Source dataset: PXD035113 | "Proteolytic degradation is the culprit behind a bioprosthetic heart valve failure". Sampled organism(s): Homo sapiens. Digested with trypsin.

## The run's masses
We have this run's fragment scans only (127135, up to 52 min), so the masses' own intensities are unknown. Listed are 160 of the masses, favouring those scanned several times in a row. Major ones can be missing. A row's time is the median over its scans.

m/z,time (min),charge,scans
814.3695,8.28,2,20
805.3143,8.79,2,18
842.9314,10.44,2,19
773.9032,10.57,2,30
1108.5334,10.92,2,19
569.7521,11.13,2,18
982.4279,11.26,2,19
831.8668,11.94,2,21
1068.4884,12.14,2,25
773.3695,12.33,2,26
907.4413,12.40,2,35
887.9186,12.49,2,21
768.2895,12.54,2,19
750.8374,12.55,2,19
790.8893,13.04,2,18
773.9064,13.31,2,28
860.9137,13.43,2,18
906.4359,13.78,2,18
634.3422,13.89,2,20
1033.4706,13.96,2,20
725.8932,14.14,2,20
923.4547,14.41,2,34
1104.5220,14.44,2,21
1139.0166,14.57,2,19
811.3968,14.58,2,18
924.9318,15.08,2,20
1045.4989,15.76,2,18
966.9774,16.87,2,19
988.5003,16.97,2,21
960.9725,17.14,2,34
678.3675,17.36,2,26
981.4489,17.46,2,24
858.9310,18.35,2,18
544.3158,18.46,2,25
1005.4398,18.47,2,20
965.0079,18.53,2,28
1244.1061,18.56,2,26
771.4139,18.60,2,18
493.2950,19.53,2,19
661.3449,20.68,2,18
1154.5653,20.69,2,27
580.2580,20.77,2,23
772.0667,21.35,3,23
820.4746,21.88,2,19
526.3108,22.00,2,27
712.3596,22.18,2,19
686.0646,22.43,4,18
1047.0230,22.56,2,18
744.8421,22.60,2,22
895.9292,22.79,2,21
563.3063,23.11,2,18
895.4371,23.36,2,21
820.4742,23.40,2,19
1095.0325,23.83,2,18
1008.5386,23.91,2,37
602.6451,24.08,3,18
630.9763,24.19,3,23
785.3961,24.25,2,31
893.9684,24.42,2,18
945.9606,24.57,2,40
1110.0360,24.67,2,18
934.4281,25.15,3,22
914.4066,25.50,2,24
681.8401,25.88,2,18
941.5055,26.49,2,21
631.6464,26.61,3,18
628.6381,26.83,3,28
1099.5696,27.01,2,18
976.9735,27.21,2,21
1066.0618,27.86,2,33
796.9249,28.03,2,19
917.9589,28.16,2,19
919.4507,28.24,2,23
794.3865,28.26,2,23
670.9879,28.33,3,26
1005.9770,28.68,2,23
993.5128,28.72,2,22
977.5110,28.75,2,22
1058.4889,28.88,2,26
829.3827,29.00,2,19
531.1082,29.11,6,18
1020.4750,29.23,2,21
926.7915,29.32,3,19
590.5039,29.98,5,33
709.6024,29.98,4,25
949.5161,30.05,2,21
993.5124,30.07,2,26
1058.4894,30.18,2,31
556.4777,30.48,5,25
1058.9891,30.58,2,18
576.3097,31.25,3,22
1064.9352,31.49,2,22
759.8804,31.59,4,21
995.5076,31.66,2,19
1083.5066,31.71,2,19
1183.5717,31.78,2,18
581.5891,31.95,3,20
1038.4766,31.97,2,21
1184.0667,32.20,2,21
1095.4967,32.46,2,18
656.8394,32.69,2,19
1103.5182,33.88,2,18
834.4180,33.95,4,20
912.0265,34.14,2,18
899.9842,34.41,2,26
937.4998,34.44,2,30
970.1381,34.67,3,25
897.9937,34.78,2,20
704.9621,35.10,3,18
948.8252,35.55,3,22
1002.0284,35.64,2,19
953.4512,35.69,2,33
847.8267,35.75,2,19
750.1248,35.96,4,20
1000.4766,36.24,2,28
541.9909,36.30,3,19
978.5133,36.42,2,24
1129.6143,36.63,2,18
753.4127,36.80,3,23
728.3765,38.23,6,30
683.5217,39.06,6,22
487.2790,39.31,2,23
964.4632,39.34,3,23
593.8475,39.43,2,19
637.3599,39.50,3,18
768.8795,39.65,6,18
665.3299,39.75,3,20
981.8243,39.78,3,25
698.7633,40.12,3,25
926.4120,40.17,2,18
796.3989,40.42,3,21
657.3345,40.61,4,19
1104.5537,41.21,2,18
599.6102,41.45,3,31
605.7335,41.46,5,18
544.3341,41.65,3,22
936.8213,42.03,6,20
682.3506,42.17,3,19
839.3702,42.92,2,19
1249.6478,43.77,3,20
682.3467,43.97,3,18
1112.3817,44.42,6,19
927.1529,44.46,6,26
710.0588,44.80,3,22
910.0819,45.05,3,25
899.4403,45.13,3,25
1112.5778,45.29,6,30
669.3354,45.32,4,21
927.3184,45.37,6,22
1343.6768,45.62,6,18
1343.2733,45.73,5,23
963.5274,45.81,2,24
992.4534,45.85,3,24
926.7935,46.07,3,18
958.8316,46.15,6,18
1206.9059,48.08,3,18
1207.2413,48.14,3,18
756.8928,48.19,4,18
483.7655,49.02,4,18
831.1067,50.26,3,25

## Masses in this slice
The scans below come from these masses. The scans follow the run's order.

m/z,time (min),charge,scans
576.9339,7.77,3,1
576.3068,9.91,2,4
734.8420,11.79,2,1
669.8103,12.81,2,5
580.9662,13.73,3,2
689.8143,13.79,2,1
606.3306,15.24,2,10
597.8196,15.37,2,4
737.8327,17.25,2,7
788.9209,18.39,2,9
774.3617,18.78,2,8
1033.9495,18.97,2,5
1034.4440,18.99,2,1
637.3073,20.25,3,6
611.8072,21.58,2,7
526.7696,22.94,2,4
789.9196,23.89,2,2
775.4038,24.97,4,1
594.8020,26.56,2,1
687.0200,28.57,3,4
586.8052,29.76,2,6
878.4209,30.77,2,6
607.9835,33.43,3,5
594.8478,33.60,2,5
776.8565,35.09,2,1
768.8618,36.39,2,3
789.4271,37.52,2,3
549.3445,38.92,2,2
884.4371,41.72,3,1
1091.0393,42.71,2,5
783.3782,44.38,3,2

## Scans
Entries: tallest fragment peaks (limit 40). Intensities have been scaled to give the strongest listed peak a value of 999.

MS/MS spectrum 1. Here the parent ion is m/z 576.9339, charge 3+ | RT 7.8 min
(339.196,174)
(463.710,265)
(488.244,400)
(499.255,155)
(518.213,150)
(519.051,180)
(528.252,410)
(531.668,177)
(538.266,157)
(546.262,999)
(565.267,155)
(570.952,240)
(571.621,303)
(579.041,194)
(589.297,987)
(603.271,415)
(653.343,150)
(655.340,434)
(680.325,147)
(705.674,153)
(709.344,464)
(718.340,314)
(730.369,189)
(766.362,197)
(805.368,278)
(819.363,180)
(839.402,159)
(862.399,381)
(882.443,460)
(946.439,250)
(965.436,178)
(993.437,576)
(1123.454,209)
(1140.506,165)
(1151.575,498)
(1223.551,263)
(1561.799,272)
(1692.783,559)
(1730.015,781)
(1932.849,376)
Peak annotations:
ion	m/z
y4	488.244
y5 +T	589.297
y6 +E	718.340
y7 +S	805.368
y8 +G	862.399
b6	546.262
b8 +YG	766.362
b12	1140.506
b6-H2O	528.252
b11-H2O	993.437
b12-NH3	1123.454
b13-H2O	1223.551
Top candidate: RGGSTSYGTGSETESPR, probable

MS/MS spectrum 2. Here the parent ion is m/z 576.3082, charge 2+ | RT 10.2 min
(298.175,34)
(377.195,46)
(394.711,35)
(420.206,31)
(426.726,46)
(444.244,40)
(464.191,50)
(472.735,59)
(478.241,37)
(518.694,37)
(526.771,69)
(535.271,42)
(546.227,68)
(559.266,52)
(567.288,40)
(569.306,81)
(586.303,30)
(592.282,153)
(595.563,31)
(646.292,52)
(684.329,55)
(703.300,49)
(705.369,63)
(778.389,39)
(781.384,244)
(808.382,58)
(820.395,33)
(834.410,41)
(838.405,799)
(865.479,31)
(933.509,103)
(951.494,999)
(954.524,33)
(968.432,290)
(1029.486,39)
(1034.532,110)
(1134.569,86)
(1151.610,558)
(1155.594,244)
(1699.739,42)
Peak annotations:
ion	m/z
y5	569.306
y6 +D	684.329
y7 +P	781.384
y8 +G	838.405
y9 +I	951.494
b10	1034.532
y8-H2O	820.395
b9-H2O^2	444.244
parent	1151.610
Top candidate: TVIGPDGHKEV, secure

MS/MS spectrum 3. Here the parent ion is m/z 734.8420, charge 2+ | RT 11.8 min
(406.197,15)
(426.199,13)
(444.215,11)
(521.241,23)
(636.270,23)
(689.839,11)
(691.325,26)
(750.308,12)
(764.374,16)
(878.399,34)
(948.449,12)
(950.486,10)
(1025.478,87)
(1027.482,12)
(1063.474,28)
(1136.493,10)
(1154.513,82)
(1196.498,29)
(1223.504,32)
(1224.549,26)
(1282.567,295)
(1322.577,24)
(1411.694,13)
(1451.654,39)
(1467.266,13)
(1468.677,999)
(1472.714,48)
Peak annotations:
ion	m/z
y4	521.241
y5 +D	636.270
y6 +K	764.374
y7 +N	878.399
y8 +F	1025.478
y9 +E	1154.513
y11 +GA	1282.567
y12^2 +V	691.325
b5	444.215
b9	948.449
b10 +D	1063.474
b11 +C[Carbamidomethyl]	1223.504
b12 +V	1322.577
y9-H2O	1136.493
b5-H2O	426.199
parent	1468.677
Top candidate: SVGAEFNKDDC[Carbamidomethyl]VK, secure

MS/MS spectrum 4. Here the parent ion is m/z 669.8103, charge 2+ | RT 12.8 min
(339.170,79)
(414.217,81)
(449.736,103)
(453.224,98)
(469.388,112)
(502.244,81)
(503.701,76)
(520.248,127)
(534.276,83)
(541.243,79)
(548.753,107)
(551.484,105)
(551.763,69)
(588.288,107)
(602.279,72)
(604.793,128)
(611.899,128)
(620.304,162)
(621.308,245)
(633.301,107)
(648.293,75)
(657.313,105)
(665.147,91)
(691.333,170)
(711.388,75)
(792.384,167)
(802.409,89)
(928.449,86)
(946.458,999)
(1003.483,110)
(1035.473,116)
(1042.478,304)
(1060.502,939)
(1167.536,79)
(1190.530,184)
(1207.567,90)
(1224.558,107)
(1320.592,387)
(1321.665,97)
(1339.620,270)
Peak annotations:
ion	m/z
y6	620.304
y7 +A	691.333
y8 +T	792.384
y10 +PG	946.458
y11 +G	1003.483
y11^2	502.244
y12 +G	1060.502
y13 +F	1207.567
y6-H2O	602.279
y10-H2O	928.449
y13-NH3	1190.530
b11-NH3	1042.478
Top candidate: MFGGPGTASRPSSS, secure

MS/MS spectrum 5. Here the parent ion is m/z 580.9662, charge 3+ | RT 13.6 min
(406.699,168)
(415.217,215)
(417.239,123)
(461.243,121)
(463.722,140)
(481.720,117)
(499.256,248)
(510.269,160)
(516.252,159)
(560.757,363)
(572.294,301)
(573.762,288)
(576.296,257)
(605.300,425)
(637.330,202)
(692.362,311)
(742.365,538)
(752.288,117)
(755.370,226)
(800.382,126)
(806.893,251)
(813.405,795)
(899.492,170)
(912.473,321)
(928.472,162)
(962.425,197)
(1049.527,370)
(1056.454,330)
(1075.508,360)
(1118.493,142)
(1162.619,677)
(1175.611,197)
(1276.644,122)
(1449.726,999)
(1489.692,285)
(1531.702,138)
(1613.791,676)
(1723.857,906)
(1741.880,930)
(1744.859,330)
Peak annotations:
ion	m/z
y5	605.300
y6 +H	742.365
y7 +A	813.405
y8 +V	912.473
y9 +H	1049.527
y10 +L	1162.619
y13 +SAE	1449.726
y14^2 +Y	806.893
b6	692.362
b7^2 +H	415.217
b8 +V	928.472
y9-H2O^2	516.252
y11-H2O^2	637.330
b7-NH3^2	406.699
Top candidate: KYSAELHVAHWNSAK, secure

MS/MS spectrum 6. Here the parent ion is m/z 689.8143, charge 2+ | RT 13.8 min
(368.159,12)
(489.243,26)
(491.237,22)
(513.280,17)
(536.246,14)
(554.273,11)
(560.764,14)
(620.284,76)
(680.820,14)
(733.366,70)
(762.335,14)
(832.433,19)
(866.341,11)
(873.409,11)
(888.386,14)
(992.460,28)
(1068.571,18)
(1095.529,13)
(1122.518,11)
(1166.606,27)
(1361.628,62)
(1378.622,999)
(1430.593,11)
Peak annotations:
ion	m/z
y4	489.243
y5 +M	620.284
y6 +I	733.366
y7 +V	832.433
y8 +C[Carbamidomethyl]	992.460
y9^2 +Q	560.764
b3-H2O	368.159
Top candidate: EQQC[Carbamidomethyl]VIMAENR with an M+1 precursor, probable

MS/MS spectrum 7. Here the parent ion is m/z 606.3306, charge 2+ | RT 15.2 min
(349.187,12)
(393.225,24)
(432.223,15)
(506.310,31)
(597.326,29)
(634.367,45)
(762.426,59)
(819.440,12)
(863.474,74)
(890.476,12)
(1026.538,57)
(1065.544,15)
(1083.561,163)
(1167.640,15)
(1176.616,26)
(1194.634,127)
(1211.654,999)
Peak annotations:
ion	m/z
y3 +AFR	393.225
y4 +L	506.310
y5 +Q	634.367
y6 +Q	762.426
y7 +T	863.474
y8 +Y	1026.538
y9 +G	1083.561
b3 +KGY	349.187
b7	819.440
b8 +A	890.476
y9-H2O	1065.544
b4-H2O	432.223
parent-H2O^2	597.326
parent	1211.654
Top candidate: KGYTQQLAFR, secure

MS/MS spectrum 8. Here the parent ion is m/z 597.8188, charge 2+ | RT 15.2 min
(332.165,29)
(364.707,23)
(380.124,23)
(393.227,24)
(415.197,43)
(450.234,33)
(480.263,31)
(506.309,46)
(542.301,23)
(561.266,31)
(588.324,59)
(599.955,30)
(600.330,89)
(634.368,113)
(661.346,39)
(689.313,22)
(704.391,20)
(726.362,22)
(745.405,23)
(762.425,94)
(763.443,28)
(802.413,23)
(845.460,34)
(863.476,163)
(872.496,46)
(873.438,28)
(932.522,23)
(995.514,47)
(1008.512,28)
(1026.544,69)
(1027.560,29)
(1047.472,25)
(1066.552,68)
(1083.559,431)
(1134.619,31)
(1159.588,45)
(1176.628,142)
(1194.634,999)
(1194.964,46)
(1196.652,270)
Peak annotations: none
Top candidate: unassigned

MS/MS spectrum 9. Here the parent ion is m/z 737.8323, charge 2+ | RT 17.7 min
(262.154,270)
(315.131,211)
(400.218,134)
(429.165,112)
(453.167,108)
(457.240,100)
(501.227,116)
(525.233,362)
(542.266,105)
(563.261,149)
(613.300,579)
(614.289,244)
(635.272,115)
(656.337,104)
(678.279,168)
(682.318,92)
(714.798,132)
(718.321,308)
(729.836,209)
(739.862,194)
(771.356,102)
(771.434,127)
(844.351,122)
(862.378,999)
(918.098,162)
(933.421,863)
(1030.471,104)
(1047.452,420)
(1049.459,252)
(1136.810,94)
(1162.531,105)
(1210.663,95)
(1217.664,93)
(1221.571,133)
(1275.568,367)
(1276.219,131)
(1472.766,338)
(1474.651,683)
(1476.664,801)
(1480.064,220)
Peak annotations: none
Top candidate: unidentified

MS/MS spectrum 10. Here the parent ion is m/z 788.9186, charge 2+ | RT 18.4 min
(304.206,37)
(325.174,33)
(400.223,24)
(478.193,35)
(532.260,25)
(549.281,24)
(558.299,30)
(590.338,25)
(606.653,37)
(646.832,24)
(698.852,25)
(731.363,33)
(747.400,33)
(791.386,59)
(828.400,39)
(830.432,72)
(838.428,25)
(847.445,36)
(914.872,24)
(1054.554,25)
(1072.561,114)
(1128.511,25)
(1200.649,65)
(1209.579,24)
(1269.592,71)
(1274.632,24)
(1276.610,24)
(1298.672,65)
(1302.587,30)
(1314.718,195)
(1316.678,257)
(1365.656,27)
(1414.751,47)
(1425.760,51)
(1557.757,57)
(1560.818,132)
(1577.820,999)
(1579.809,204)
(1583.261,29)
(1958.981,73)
Peak annotations:
ion	m/z
y8	830.432
y10 +EI	1072.561
y11 +K	1200.649
b6	747.400
b11	1274.632
y10-H2O	1054.554
Top candidate: YVNKEIQNAVN[Deamidated]GVK, uncertain; alternatively YVNKEIQN[Deamidated]AVNGVK, outside chance; alternatively YVNKEIQ[Deamidated]NAVNGVK, outside chance
The site of the modification is ambiguous.

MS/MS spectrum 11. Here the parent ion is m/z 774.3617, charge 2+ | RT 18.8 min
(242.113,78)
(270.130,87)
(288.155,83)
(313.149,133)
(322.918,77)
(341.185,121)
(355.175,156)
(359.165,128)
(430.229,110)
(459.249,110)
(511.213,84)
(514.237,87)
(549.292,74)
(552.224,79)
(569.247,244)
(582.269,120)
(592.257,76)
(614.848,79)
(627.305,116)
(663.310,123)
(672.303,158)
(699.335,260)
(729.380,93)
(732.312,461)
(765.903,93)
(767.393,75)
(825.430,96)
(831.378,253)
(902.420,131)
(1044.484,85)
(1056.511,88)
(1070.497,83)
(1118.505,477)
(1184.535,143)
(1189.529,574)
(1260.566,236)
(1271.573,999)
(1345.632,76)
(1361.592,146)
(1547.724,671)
Peak annotations:
ion	m/z
y9	1184.535
y10 +S	1271.573
parent	1547.724
Top candidate: YISC[Carbamidomethyl]AEC[Carbamidomethyl]LKFEK, uncertain

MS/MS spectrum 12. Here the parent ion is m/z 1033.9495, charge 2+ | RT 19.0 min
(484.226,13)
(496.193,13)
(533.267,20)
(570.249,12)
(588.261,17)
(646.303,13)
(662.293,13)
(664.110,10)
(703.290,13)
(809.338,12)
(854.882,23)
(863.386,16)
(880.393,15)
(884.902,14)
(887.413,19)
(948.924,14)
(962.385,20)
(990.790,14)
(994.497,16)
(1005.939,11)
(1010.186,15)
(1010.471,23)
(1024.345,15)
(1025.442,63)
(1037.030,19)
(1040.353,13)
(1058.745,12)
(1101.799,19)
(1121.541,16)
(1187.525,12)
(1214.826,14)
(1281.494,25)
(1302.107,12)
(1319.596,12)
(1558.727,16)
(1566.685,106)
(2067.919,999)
Peak annotations:
ion	m/z
y5	533.267
y8 +EMS	880.393
y10 +LQ	1121.541
y14	1566.685
b6	588.261
b7 +D	703.290
b11	1187.525
b6-H2O	570.249
parent-NH3^2	1025.442
Top candidate: GDQTVSDNELQEMSNQGSK, probable

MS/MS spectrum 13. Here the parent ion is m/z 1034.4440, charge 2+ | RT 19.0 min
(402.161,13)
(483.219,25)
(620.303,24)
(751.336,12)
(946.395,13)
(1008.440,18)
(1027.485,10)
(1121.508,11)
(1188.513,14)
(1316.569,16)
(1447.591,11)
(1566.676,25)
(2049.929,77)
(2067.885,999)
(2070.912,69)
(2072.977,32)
Peak annotations:
ion	m/z
y6	620.303
y7 +M	751.336
y9 +QE	1008.440
y10 +L	1121.508
y14	1566.676
b4	402.161
b12	1316.569
b13 +M	1447.591
b5-H2O	483.219
Top candidate: GDQTVSDNELQEMSNQGSK with an M+1 precursor, uncertain; alternatively GDQTVSDN[Deamidated]ELQEMSNQGSK, outside chance
The extra dalton could be deamidation or an isotope peak.

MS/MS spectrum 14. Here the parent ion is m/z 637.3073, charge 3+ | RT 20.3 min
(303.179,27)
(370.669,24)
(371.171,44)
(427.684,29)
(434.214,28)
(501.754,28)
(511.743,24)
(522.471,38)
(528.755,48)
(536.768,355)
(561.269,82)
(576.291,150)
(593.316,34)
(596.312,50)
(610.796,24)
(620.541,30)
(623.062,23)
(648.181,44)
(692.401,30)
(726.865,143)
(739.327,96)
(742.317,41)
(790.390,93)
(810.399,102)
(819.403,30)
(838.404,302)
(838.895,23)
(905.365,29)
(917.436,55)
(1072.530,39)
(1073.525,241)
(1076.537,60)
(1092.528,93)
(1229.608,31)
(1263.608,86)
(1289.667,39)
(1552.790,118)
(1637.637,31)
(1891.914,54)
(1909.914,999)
Peak annotations:
ion	m/z
y3 +AGR	303.179
y4 +M	434.214
y6 +AA	576.291
y8 +VD	790.390
y11 +PGQ	1072.530
y11^2	536.768
b6	739.327
b7 +V	838.404
b8-H2O	917.436
a7	810.399
parent	1909.914
Top candidate: SRDWHGVPGQVDAAMAGR, probable

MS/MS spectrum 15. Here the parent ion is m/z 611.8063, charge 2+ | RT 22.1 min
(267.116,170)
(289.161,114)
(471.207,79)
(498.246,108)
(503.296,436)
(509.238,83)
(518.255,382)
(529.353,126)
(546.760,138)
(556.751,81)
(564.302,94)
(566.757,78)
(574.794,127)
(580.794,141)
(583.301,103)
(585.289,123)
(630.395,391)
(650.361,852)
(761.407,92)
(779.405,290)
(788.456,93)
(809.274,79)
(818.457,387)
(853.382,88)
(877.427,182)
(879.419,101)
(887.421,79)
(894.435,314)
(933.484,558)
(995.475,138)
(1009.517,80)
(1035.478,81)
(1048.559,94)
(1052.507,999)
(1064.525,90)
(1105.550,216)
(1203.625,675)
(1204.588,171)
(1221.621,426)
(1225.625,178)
Peak annotations:
ion	m/z
y2 +NR	289.161
y4 +TL	503.296
y5 +F	650.361
y6 +E	779.405
y7 +D	894.435
y8 +T	995.475
y8^2	498.246
y9 +G	1052.507
y10^2 +I	583.301
y6-H2O	761.407
y9-NH3	1035.478
y10-NH3^2	574.794
Top candidate: GIGTDEFTLNR, secure

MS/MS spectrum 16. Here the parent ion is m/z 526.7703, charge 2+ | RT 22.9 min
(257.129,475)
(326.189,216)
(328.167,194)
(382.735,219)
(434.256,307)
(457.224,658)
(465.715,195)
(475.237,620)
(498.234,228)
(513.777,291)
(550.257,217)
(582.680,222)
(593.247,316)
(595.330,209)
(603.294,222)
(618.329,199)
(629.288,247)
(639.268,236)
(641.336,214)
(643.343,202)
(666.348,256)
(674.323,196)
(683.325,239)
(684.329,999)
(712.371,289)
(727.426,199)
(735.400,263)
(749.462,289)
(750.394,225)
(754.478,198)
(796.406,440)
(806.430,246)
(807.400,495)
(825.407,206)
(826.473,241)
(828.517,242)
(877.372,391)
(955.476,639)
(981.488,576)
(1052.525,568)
Peak annotations:
ion	m/z
y3 +RYH	475.237
y5 +AH	683.325
y6 +L	796.406
y8 +NA	981.488
b3 +ANA	257.129
y3-H2O	457.224
parent	1052.525
Top candidate: ANALAHRYH, probable

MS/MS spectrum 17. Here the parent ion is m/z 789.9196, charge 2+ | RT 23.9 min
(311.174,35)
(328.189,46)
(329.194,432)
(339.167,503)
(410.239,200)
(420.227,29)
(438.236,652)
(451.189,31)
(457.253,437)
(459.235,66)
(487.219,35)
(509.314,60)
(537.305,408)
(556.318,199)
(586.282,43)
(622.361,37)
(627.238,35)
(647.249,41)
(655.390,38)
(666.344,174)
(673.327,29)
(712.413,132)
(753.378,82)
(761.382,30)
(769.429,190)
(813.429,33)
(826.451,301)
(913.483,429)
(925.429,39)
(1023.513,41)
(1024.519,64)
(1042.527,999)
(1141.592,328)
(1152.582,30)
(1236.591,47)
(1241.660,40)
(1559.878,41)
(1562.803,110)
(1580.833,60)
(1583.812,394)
Peak annotations: none
Top candidate: unknown

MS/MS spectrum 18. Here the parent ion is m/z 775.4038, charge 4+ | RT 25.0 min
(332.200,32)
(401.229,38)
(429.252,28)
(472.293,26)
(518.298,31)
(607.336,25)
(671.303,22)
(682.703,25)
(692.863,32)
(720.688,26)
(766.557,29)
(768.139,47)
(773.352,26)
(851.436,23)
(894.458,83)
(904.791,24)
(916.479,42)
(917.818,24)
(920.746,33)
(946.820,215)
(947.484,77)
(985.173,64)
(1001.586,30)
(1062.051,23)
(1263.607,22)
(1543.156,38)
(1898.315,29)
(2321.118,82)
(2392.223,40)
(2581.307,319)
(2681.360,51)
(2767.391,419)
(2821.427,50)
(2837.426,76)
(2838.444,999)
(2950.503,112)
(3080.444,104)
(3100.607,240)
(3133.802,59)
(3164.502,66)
Peak annotations: none
Top candidate: unidentified

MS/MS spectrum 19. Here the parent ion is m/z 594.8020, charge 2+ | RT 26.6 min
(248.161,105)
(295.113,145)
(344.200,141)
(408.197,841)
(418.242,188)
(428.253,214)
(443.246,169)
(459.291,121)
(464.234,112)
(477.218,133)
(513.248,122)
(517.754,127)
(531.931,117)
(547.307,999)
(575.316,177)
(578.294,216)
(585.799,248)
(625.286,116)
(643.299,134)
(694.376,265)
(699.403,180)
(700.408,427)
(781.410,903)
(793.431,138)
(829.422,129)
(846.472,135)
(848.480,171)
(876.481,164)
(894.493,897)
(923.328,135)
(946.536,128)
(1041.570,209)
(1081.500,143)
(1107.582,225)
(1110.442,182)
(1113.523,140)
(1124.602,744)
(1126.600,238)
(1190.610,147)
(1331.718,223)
Peak annotations:
ion	m/z
y2 +KT	248.161
y5 +PTT	547.307
y6 +F	694.376
y7 +S	781.410
y8 +L	894.493
y9 +F	1041.570
b2 +M[Oxidation]F	295.113
b3 +L	408.197
y8-H2O	876.481
b3-CH4SO	344.200
b4-H2O	477.218
b5-CH4SO	578.294
parent-H2O^2	585.799
internal-PTTK	428.253
Top candidate: M[Oxidation]FLSFPTTKT, secure

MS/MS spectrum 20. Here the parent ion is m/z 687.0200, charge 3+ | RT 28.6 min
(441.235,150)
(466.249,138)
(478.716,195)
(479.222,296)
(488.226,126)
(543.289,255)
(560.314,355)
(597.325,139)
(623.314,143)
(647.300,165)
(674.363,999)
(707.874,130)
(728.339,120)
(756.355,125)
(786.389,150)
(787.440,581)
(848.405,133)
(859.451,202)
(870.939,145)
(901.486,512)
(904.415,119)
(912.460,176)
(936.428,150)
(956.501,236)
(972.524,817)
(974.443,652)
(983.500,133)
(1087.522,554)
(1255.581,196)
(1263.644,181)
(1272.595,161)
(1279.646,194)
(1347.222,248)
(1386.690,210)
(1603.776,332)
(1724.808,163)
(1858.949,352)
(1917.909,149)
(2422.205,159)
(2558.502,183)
Peak annotations:
ion	m/z
y4	560.314
y5 +N	674.363
y6 +I	787.440
y7 +N	901.486
y8 +A	972.524
y16	1858.949
b9	974.443
b10 +L	1087.522
b12 +AN	1272.595
y4-NH3	543.289
y15-NH3^2	870.939
b6-H2O	597.325
b9-H2O^2	478.716
b12-NH3	1255.581
Top candidate: SLTGKQEDDLANINQWVK, probable

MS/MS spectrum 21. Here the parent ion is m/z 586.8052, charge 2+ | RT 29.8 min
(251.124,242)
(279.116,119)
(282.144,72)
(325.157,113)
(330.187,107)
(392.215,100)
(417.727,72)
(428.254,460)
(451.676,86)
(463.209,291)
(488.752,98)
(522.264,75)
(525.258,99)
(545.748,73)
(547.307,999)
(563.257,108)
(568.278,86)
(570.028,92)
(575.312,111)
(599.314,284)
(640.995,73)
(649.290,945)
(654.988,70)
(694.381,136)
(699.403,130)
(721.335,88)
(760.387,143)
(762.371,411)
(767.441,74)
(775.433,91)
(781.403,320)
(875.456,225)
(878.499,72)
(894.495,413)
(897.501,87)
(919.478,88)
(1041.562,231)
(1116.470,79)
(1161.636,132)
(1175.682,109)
Compared with scan 19, the neutral mass is about 15.99 Da lighter. Shared peaks include scan 19's y5, y6, y7, y8 and y9. Shifted by that mass: scan 19's b2 to 279.116.
Peak annotations:
ion	m/z
y5	547.307
y6 +F	694.381
y7 +S	781.403
y8 +L	894.495
y9 +F	1041.562
b2 +MF	279.116
a2	251.124
Top candidate: MFLSFPTTKT, secure

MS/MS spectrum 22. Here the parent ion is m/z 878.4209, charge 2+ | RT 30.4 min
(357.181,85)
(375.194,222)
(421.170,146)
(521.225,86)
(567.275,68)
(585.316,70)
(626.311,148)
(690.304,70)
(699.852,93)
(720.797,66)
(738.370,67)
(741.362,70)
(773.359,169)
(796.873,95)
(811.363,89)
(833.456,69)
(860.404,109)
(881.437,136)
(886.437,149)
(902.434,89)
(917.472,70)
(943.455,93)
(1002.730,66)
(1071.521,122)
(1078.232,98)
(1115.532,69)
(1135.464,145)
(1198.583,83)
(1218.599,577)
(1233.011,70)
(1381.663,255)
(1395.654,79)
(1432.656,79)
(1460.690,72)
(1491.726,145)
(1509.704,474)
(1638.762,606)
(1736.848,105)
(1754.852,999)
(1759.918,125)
Peak annotations:
ion	m/z
y3 +QEV	375.194
y11	1198.583
b8	773.359
b9 +L	886.437
b10 +G	943.455
b11 +Q	1071.521
b12 +F	1218.599
b13 +Y	1381.663
b14 +Q	1509.704
b15 +E	1638.762
y3-H2O	357.181
y4-NH3	521.225
b14-H2O	1491.726
b15-NH3^2	811.363
internal-YQE	421.170
Top candidate: FSSHVGGTLGQFYQEV, secure

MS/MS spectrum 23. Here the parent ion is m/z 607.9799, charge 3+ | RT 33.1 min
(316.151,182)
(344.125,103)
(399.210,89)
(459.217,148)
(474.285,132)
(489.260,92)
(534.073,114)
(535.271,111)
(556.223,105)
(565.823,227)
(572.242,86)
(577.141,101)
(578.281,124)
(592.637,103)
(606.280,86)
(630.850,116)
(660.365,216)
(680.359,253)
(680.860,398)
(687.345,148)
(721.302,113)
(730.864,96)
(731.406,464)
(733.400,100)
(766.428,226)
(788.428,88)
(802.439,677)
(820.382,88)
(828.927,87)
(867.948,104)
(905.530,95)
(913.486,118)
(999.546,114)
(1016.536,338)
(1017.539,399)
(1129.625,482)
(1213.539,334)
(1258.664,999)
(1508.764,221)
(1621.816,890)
Peak annotations:
ion	m/z
y5	660.365
y6 +A	731.406
y7 +A	802.439
y9 +DV	1016.536
y10 +L	1129.625
y11 +E	1258.664
y12^2 +T	680.359
y14 +DF	1621.816
y15^2 +L	867.948
b3 +SLD	316.151
y12^2 M+1	680.860
y9 M+1	1017.539
Top candidate: SLDFTELDVAAEKIDR, secure

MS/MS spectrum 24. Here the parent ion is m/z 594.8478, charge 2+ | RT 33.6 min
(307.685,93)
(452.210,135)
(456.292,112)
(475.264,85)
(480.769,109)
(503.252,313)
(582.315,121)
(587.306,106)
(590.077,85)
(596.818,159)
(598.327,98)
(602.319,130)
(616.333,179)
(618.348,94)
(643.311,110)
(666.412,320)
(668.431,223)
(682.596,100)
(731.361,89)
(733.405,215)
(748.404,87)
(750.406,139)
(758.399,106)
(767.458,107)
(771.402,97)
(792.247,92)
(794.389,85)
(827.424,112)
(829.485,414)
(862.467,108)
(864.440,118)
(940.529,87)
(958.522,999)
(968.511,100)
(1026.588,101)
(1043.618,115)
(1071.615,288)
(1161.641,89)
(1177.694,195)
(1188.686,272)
Peak annotations:
ion	m/z
y6	733.405
y7 +E	862.467
b6	666.412
b7 +Y	829.485
b8 +E	958.522
b9 +L	1071.615
y5-H2O	618.348
b8-H2O	940.529
a9	1043.618
parent	1188.686
internal-EPLY	503.252
internal-PLYEL	616.333
Top candidate: VKVEPLYELV, secure

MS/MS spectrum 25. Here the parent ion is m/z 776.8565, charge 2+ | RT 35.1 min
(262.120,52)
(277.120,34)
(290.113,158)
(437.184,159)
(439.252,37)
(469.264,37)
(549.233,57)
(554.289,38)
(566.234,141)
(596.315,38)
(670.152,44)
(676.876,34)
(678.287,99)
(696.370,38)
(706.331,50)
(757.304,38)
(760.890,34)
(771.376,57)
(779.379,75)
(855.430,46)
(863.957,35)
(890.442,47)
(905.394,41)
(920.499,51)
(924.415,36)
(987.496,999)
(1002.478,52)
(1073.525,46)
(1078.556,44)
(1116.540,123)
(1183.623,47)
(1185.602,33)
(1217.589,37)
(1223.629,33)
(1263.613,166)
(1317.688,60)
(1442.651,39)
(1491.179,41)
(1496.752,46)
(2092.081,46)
Peak annotations:
ion	m/z
y5	678.287
y7 +LV	890.442
y8 +P	987.496
y9 +E	1116.540
y10 +F	1263.613
b2 +SW[Oxidation]	290.113
b3 +F	437.184
b4 +E	566.234
a2	262.120
internal-FE	277.120
Top candidate: SW[Oxidation]FEPLVEDMQR, uncertain

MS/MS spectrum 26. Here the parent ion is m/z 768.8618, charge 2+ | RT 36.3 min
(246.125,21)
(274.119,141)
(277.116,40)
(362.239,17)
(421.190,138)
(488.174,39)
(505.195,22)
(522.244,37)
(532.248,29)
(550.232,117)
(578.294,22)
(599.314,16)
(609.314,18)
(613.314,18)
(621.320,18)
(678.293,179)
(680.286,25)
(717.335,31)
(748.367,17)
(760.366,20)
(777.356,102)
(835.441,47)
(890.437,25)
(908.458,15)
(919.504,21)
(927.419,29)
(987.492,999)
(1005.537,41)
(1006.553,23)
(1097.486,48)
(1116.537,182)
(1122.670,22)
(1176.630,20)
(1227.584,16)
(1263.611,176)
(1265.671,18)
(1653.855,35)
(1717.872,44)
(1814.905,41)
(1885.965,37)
Peak annotations:
ion	m/z
y5	678.293
y6 +V	777.356
y7 +L	890.437
y8 +P	987.492
y9 +E	1116.537
y10 +F	1263.611
b2 +SW	274.119
b3 +F	421.190
b4 +E	550.232
b6 +PL	760.366
a2	246.125
Top candidate: SWFEPLVEDMQR, secure

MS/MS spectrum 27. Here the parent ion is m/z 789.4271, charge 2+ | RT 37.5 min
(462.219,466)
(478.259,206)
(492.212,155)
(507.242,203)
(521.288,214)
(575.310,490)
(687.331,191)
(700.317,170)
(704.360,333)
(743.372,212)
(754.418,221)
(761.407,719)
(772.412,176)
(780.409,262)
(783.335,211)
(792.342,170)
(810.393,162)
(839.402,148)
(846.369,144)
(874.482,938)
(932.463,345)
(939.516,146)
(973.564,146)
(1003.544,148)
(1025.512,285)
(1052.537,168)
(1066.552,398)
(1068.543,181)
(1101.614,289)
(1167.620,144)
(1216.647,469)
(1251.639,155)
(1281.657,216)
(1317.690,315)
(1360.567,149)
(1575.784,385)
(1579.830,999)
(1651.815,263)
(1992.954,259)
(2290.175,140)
Peak annotations:
ion	m/z
y4	462.219
y5 +L	575.310
y7 +SV	761.407
y8 +L	874.482
y9 +V	973.564
y10 +Q	1101.614
y11 +D	1216.647
y12 +T	1317.690
b6	704.360
b9 +LSV	1003.544
b6-NH3	687.331
parent-H2O^2	780.409
internal-FTDQ	492.212
Top candidate: IFTDQVLSVLKGEE, secure

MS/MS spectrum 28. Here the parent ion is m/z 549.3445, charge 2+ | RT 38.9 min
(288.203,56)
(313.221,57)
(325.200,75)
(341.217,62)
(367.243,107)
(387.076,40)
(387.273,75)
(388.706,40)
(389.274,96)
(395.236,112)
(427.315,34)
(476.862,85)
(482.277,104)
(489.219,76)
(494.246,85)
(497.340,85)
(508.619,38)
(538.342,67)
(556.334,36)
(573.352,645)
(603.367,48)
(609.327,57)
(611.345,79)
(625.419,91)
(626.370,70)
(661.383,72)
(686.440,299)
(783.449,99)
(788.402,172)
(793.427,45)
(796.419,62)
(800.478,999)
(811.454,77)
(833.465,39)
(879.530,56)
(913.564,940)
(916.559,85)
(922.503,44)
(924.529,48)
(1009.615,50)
Peak annotations:
ion	m/z
y2 +IR	288.203
y3 +V	387.273
y4 +W	573.352
y5 +L	686.440
y6 +N	800.478
y7 +L	913.564
y6-NH3	783.449
y8-NH3	1009.615
internal-LLN	341.217
Top candidate: ALLNLWVIR, secure

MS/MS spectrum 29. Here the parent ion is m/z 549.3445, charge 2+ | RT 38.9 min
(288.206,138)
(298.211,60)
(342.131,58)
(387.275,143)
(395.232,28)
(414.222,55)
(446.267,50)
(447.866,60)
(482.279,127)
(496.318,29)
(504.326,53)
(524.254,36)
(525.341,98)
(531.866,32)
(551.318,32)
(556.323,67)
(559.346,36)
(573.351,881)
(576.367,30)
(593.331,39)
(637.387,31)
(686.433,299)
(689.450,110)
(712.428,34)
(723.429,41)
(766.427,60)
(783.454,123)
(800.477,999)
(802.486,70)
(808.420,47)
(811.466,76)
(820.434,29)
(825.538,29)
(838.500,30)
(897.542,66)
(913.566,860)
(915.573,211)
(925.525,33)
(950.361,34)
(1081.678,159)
The same precursor as scan 28 and at about the same time. Shared peaks include that scan's y2, y3, y4, y5, y6 and y7.
Peak annotations:
ion	m/z
y2 +IR	288.206
y3 +V	387.275
y4 +W	573.351
y5 +L	686.433
y6 +N	800.477
y7 +L	913.566
b3 +ALL	298.211
b5 +NL	525.341
y4-NH3	556.323
y6-NH3	783.454
b4-NH3	395.232
Top candidate: ALLNLWVIR, secure

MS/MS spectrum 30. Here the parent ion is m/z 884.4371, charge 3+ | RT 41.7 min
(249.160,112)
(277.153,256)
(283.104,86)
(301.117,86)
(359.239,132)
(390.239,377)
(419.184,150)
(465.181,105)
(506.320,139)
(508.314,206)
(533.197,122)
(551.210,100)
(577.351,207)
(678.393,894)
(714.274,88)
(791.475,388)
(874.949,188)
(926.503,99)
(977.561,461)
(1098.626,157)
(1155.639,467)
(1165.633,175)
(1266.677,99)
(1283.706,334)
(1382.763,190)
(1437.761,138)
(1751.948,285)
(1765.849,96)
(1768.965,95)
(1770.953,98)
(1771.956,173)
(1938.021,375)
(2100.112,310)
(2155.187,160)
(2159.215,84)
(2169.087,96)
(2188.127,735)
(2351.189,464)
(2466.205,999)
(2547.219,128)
Peak annotations:
ion	m/z
y3 +ALR	359.239
y5 +AF	577.351
y6 +T	678.393
y7 +L	791.475
y8 +W	977.561
y10 +ST	1165.633
y14	1437.761
y16 +WK	1751.948
y18 +SV	1938.021
y20 +SY	2188.127
y21 +Y	2351.189
y22 +D	2466.205
b3 +NAD	301.117
b5 +YS	551.210
b6 +Y	714.274
b3-H2O	283.104
b5-H2O	533.197
Top candidate: NADYSYSVWKGGSASTWLTAFALR, secure

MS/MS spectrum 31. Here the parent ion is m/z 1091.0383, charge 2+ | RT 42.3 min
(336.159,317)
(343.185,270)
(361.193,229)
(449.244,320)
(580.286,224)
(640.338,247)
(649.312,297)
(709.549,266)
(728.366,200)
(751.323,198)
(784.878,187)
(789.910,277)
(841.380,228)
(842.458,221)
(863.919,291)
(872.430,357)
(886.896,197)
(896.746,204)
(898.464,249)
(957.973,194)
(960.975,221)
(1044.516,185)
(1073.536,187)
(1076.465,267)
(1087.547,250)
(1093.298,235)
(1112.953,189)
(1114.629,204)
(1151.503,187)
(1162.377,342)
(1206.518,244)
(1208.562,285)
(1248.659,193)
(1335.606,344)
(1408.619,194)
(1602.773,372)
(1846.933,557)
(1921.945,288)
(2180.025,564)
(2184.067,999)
Peak annotations:
ion	m/z
y3 +M[Oxidation]AV	336.159
y4 +L	449.244
y5 +M	580.286
y11	1208.562
b8-H2O	728.366
b10-H2O	898.464
Top candidate: SFAAGIQALGGTNINDAMLM[Oxidation]AV, uncertain

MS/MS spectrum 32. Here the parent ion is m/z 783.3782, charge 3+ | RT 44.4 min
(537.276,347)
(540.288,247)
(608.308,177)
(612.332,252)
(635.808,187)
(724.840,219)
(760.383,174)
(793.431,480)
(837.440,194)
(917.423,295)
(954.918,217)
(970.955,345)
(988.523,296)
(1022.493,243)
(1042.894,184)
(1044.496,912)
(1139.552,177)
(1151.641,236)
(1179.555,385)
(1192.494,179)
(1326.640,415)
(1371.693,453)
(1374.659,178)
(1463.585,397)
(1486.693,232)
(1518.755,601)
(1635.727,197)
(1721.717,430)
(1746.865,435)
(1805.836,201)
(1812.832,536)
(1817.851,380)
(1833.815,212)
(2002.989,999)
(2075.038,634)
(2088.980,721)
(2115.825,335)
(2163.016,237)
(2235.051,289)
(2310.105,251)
Peak annotations:
ion	m/z
y5	537.276
y6 +A	608.308
y9 +WDL	1022.493
y15	1812.832
y16^2 +Q	970.955
y17^2 +F	1044.496
y18 +F	2235.051
b9	1179.555
b10 +F	1326.640
Top candidate: LFFQGDREWFWDLATGTMK, probable

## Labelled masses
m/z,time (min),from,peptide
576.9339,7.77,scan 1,RGGSTSYGTGSETESPR
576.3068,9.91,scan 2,TVIGPDGHKEV
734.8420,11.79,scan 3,SVGAEFNKDDC[Carbamidomethyl]VK
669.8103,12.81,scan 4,MFGGPGTASRPSSS
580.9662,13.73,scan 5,KYSAELHVAHWNSAK
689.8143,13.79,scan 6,EQQC[Carbamidomethyl]VIMAENR with an M+1 precursor
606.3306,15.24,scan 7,KGYTQQLAFR
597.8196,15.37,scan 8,not assigned
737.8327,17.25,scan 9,not assigned
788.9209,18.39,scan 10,YVNKEIQNAVN[Deamidated]GVK (uncertain)
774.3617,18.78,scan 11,YISC[Carbamidomethyl]AEC[Carbamidomethyl]LKFEK (uncertain)
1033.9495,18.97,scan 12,GDQTVSDNELQEMSNQGSK
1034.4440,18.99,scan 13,GDQTVSDNELQEMSNQGSK with an M+1 precursor (uncertain)
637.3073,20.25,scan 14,SRDWHGVPGQVDAAMAGR
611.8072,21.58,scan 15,GIGTDEFTLNR
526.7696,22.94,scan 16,ANALAHRYH
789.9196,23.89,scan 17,not assigned
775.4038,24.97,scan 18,not assigned
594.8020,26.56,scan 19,M[Oxidation]FLSFPTTKT
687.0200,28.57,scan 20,SLTGKQEDDLANINQWVK
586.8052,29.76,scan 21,MFLSFPTTKT
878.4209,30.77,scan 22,FSSHVGGTLGQFYQEV
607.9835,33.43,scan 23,SLDFTELDVAAEKIDR
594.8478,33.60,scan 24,VKVEPLYELV
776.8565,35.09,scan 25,SW[Oxidation]FEPLVEDMQR (only a guess)
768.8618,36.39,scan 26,SWFEPLVEDMQR
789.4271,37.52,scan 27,IFTDQVLSVLKGEE
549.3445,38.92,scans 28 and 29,ALLNLWVIR
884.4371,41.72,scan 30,NADYSYSVWKGGSASTWLTAFALR
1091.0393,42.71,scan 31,SFAAGIQALGGTNINDAMLM[Oxidation]AV (uncertain)
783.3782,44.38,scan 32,LFFQGDREWFWDLATGTMK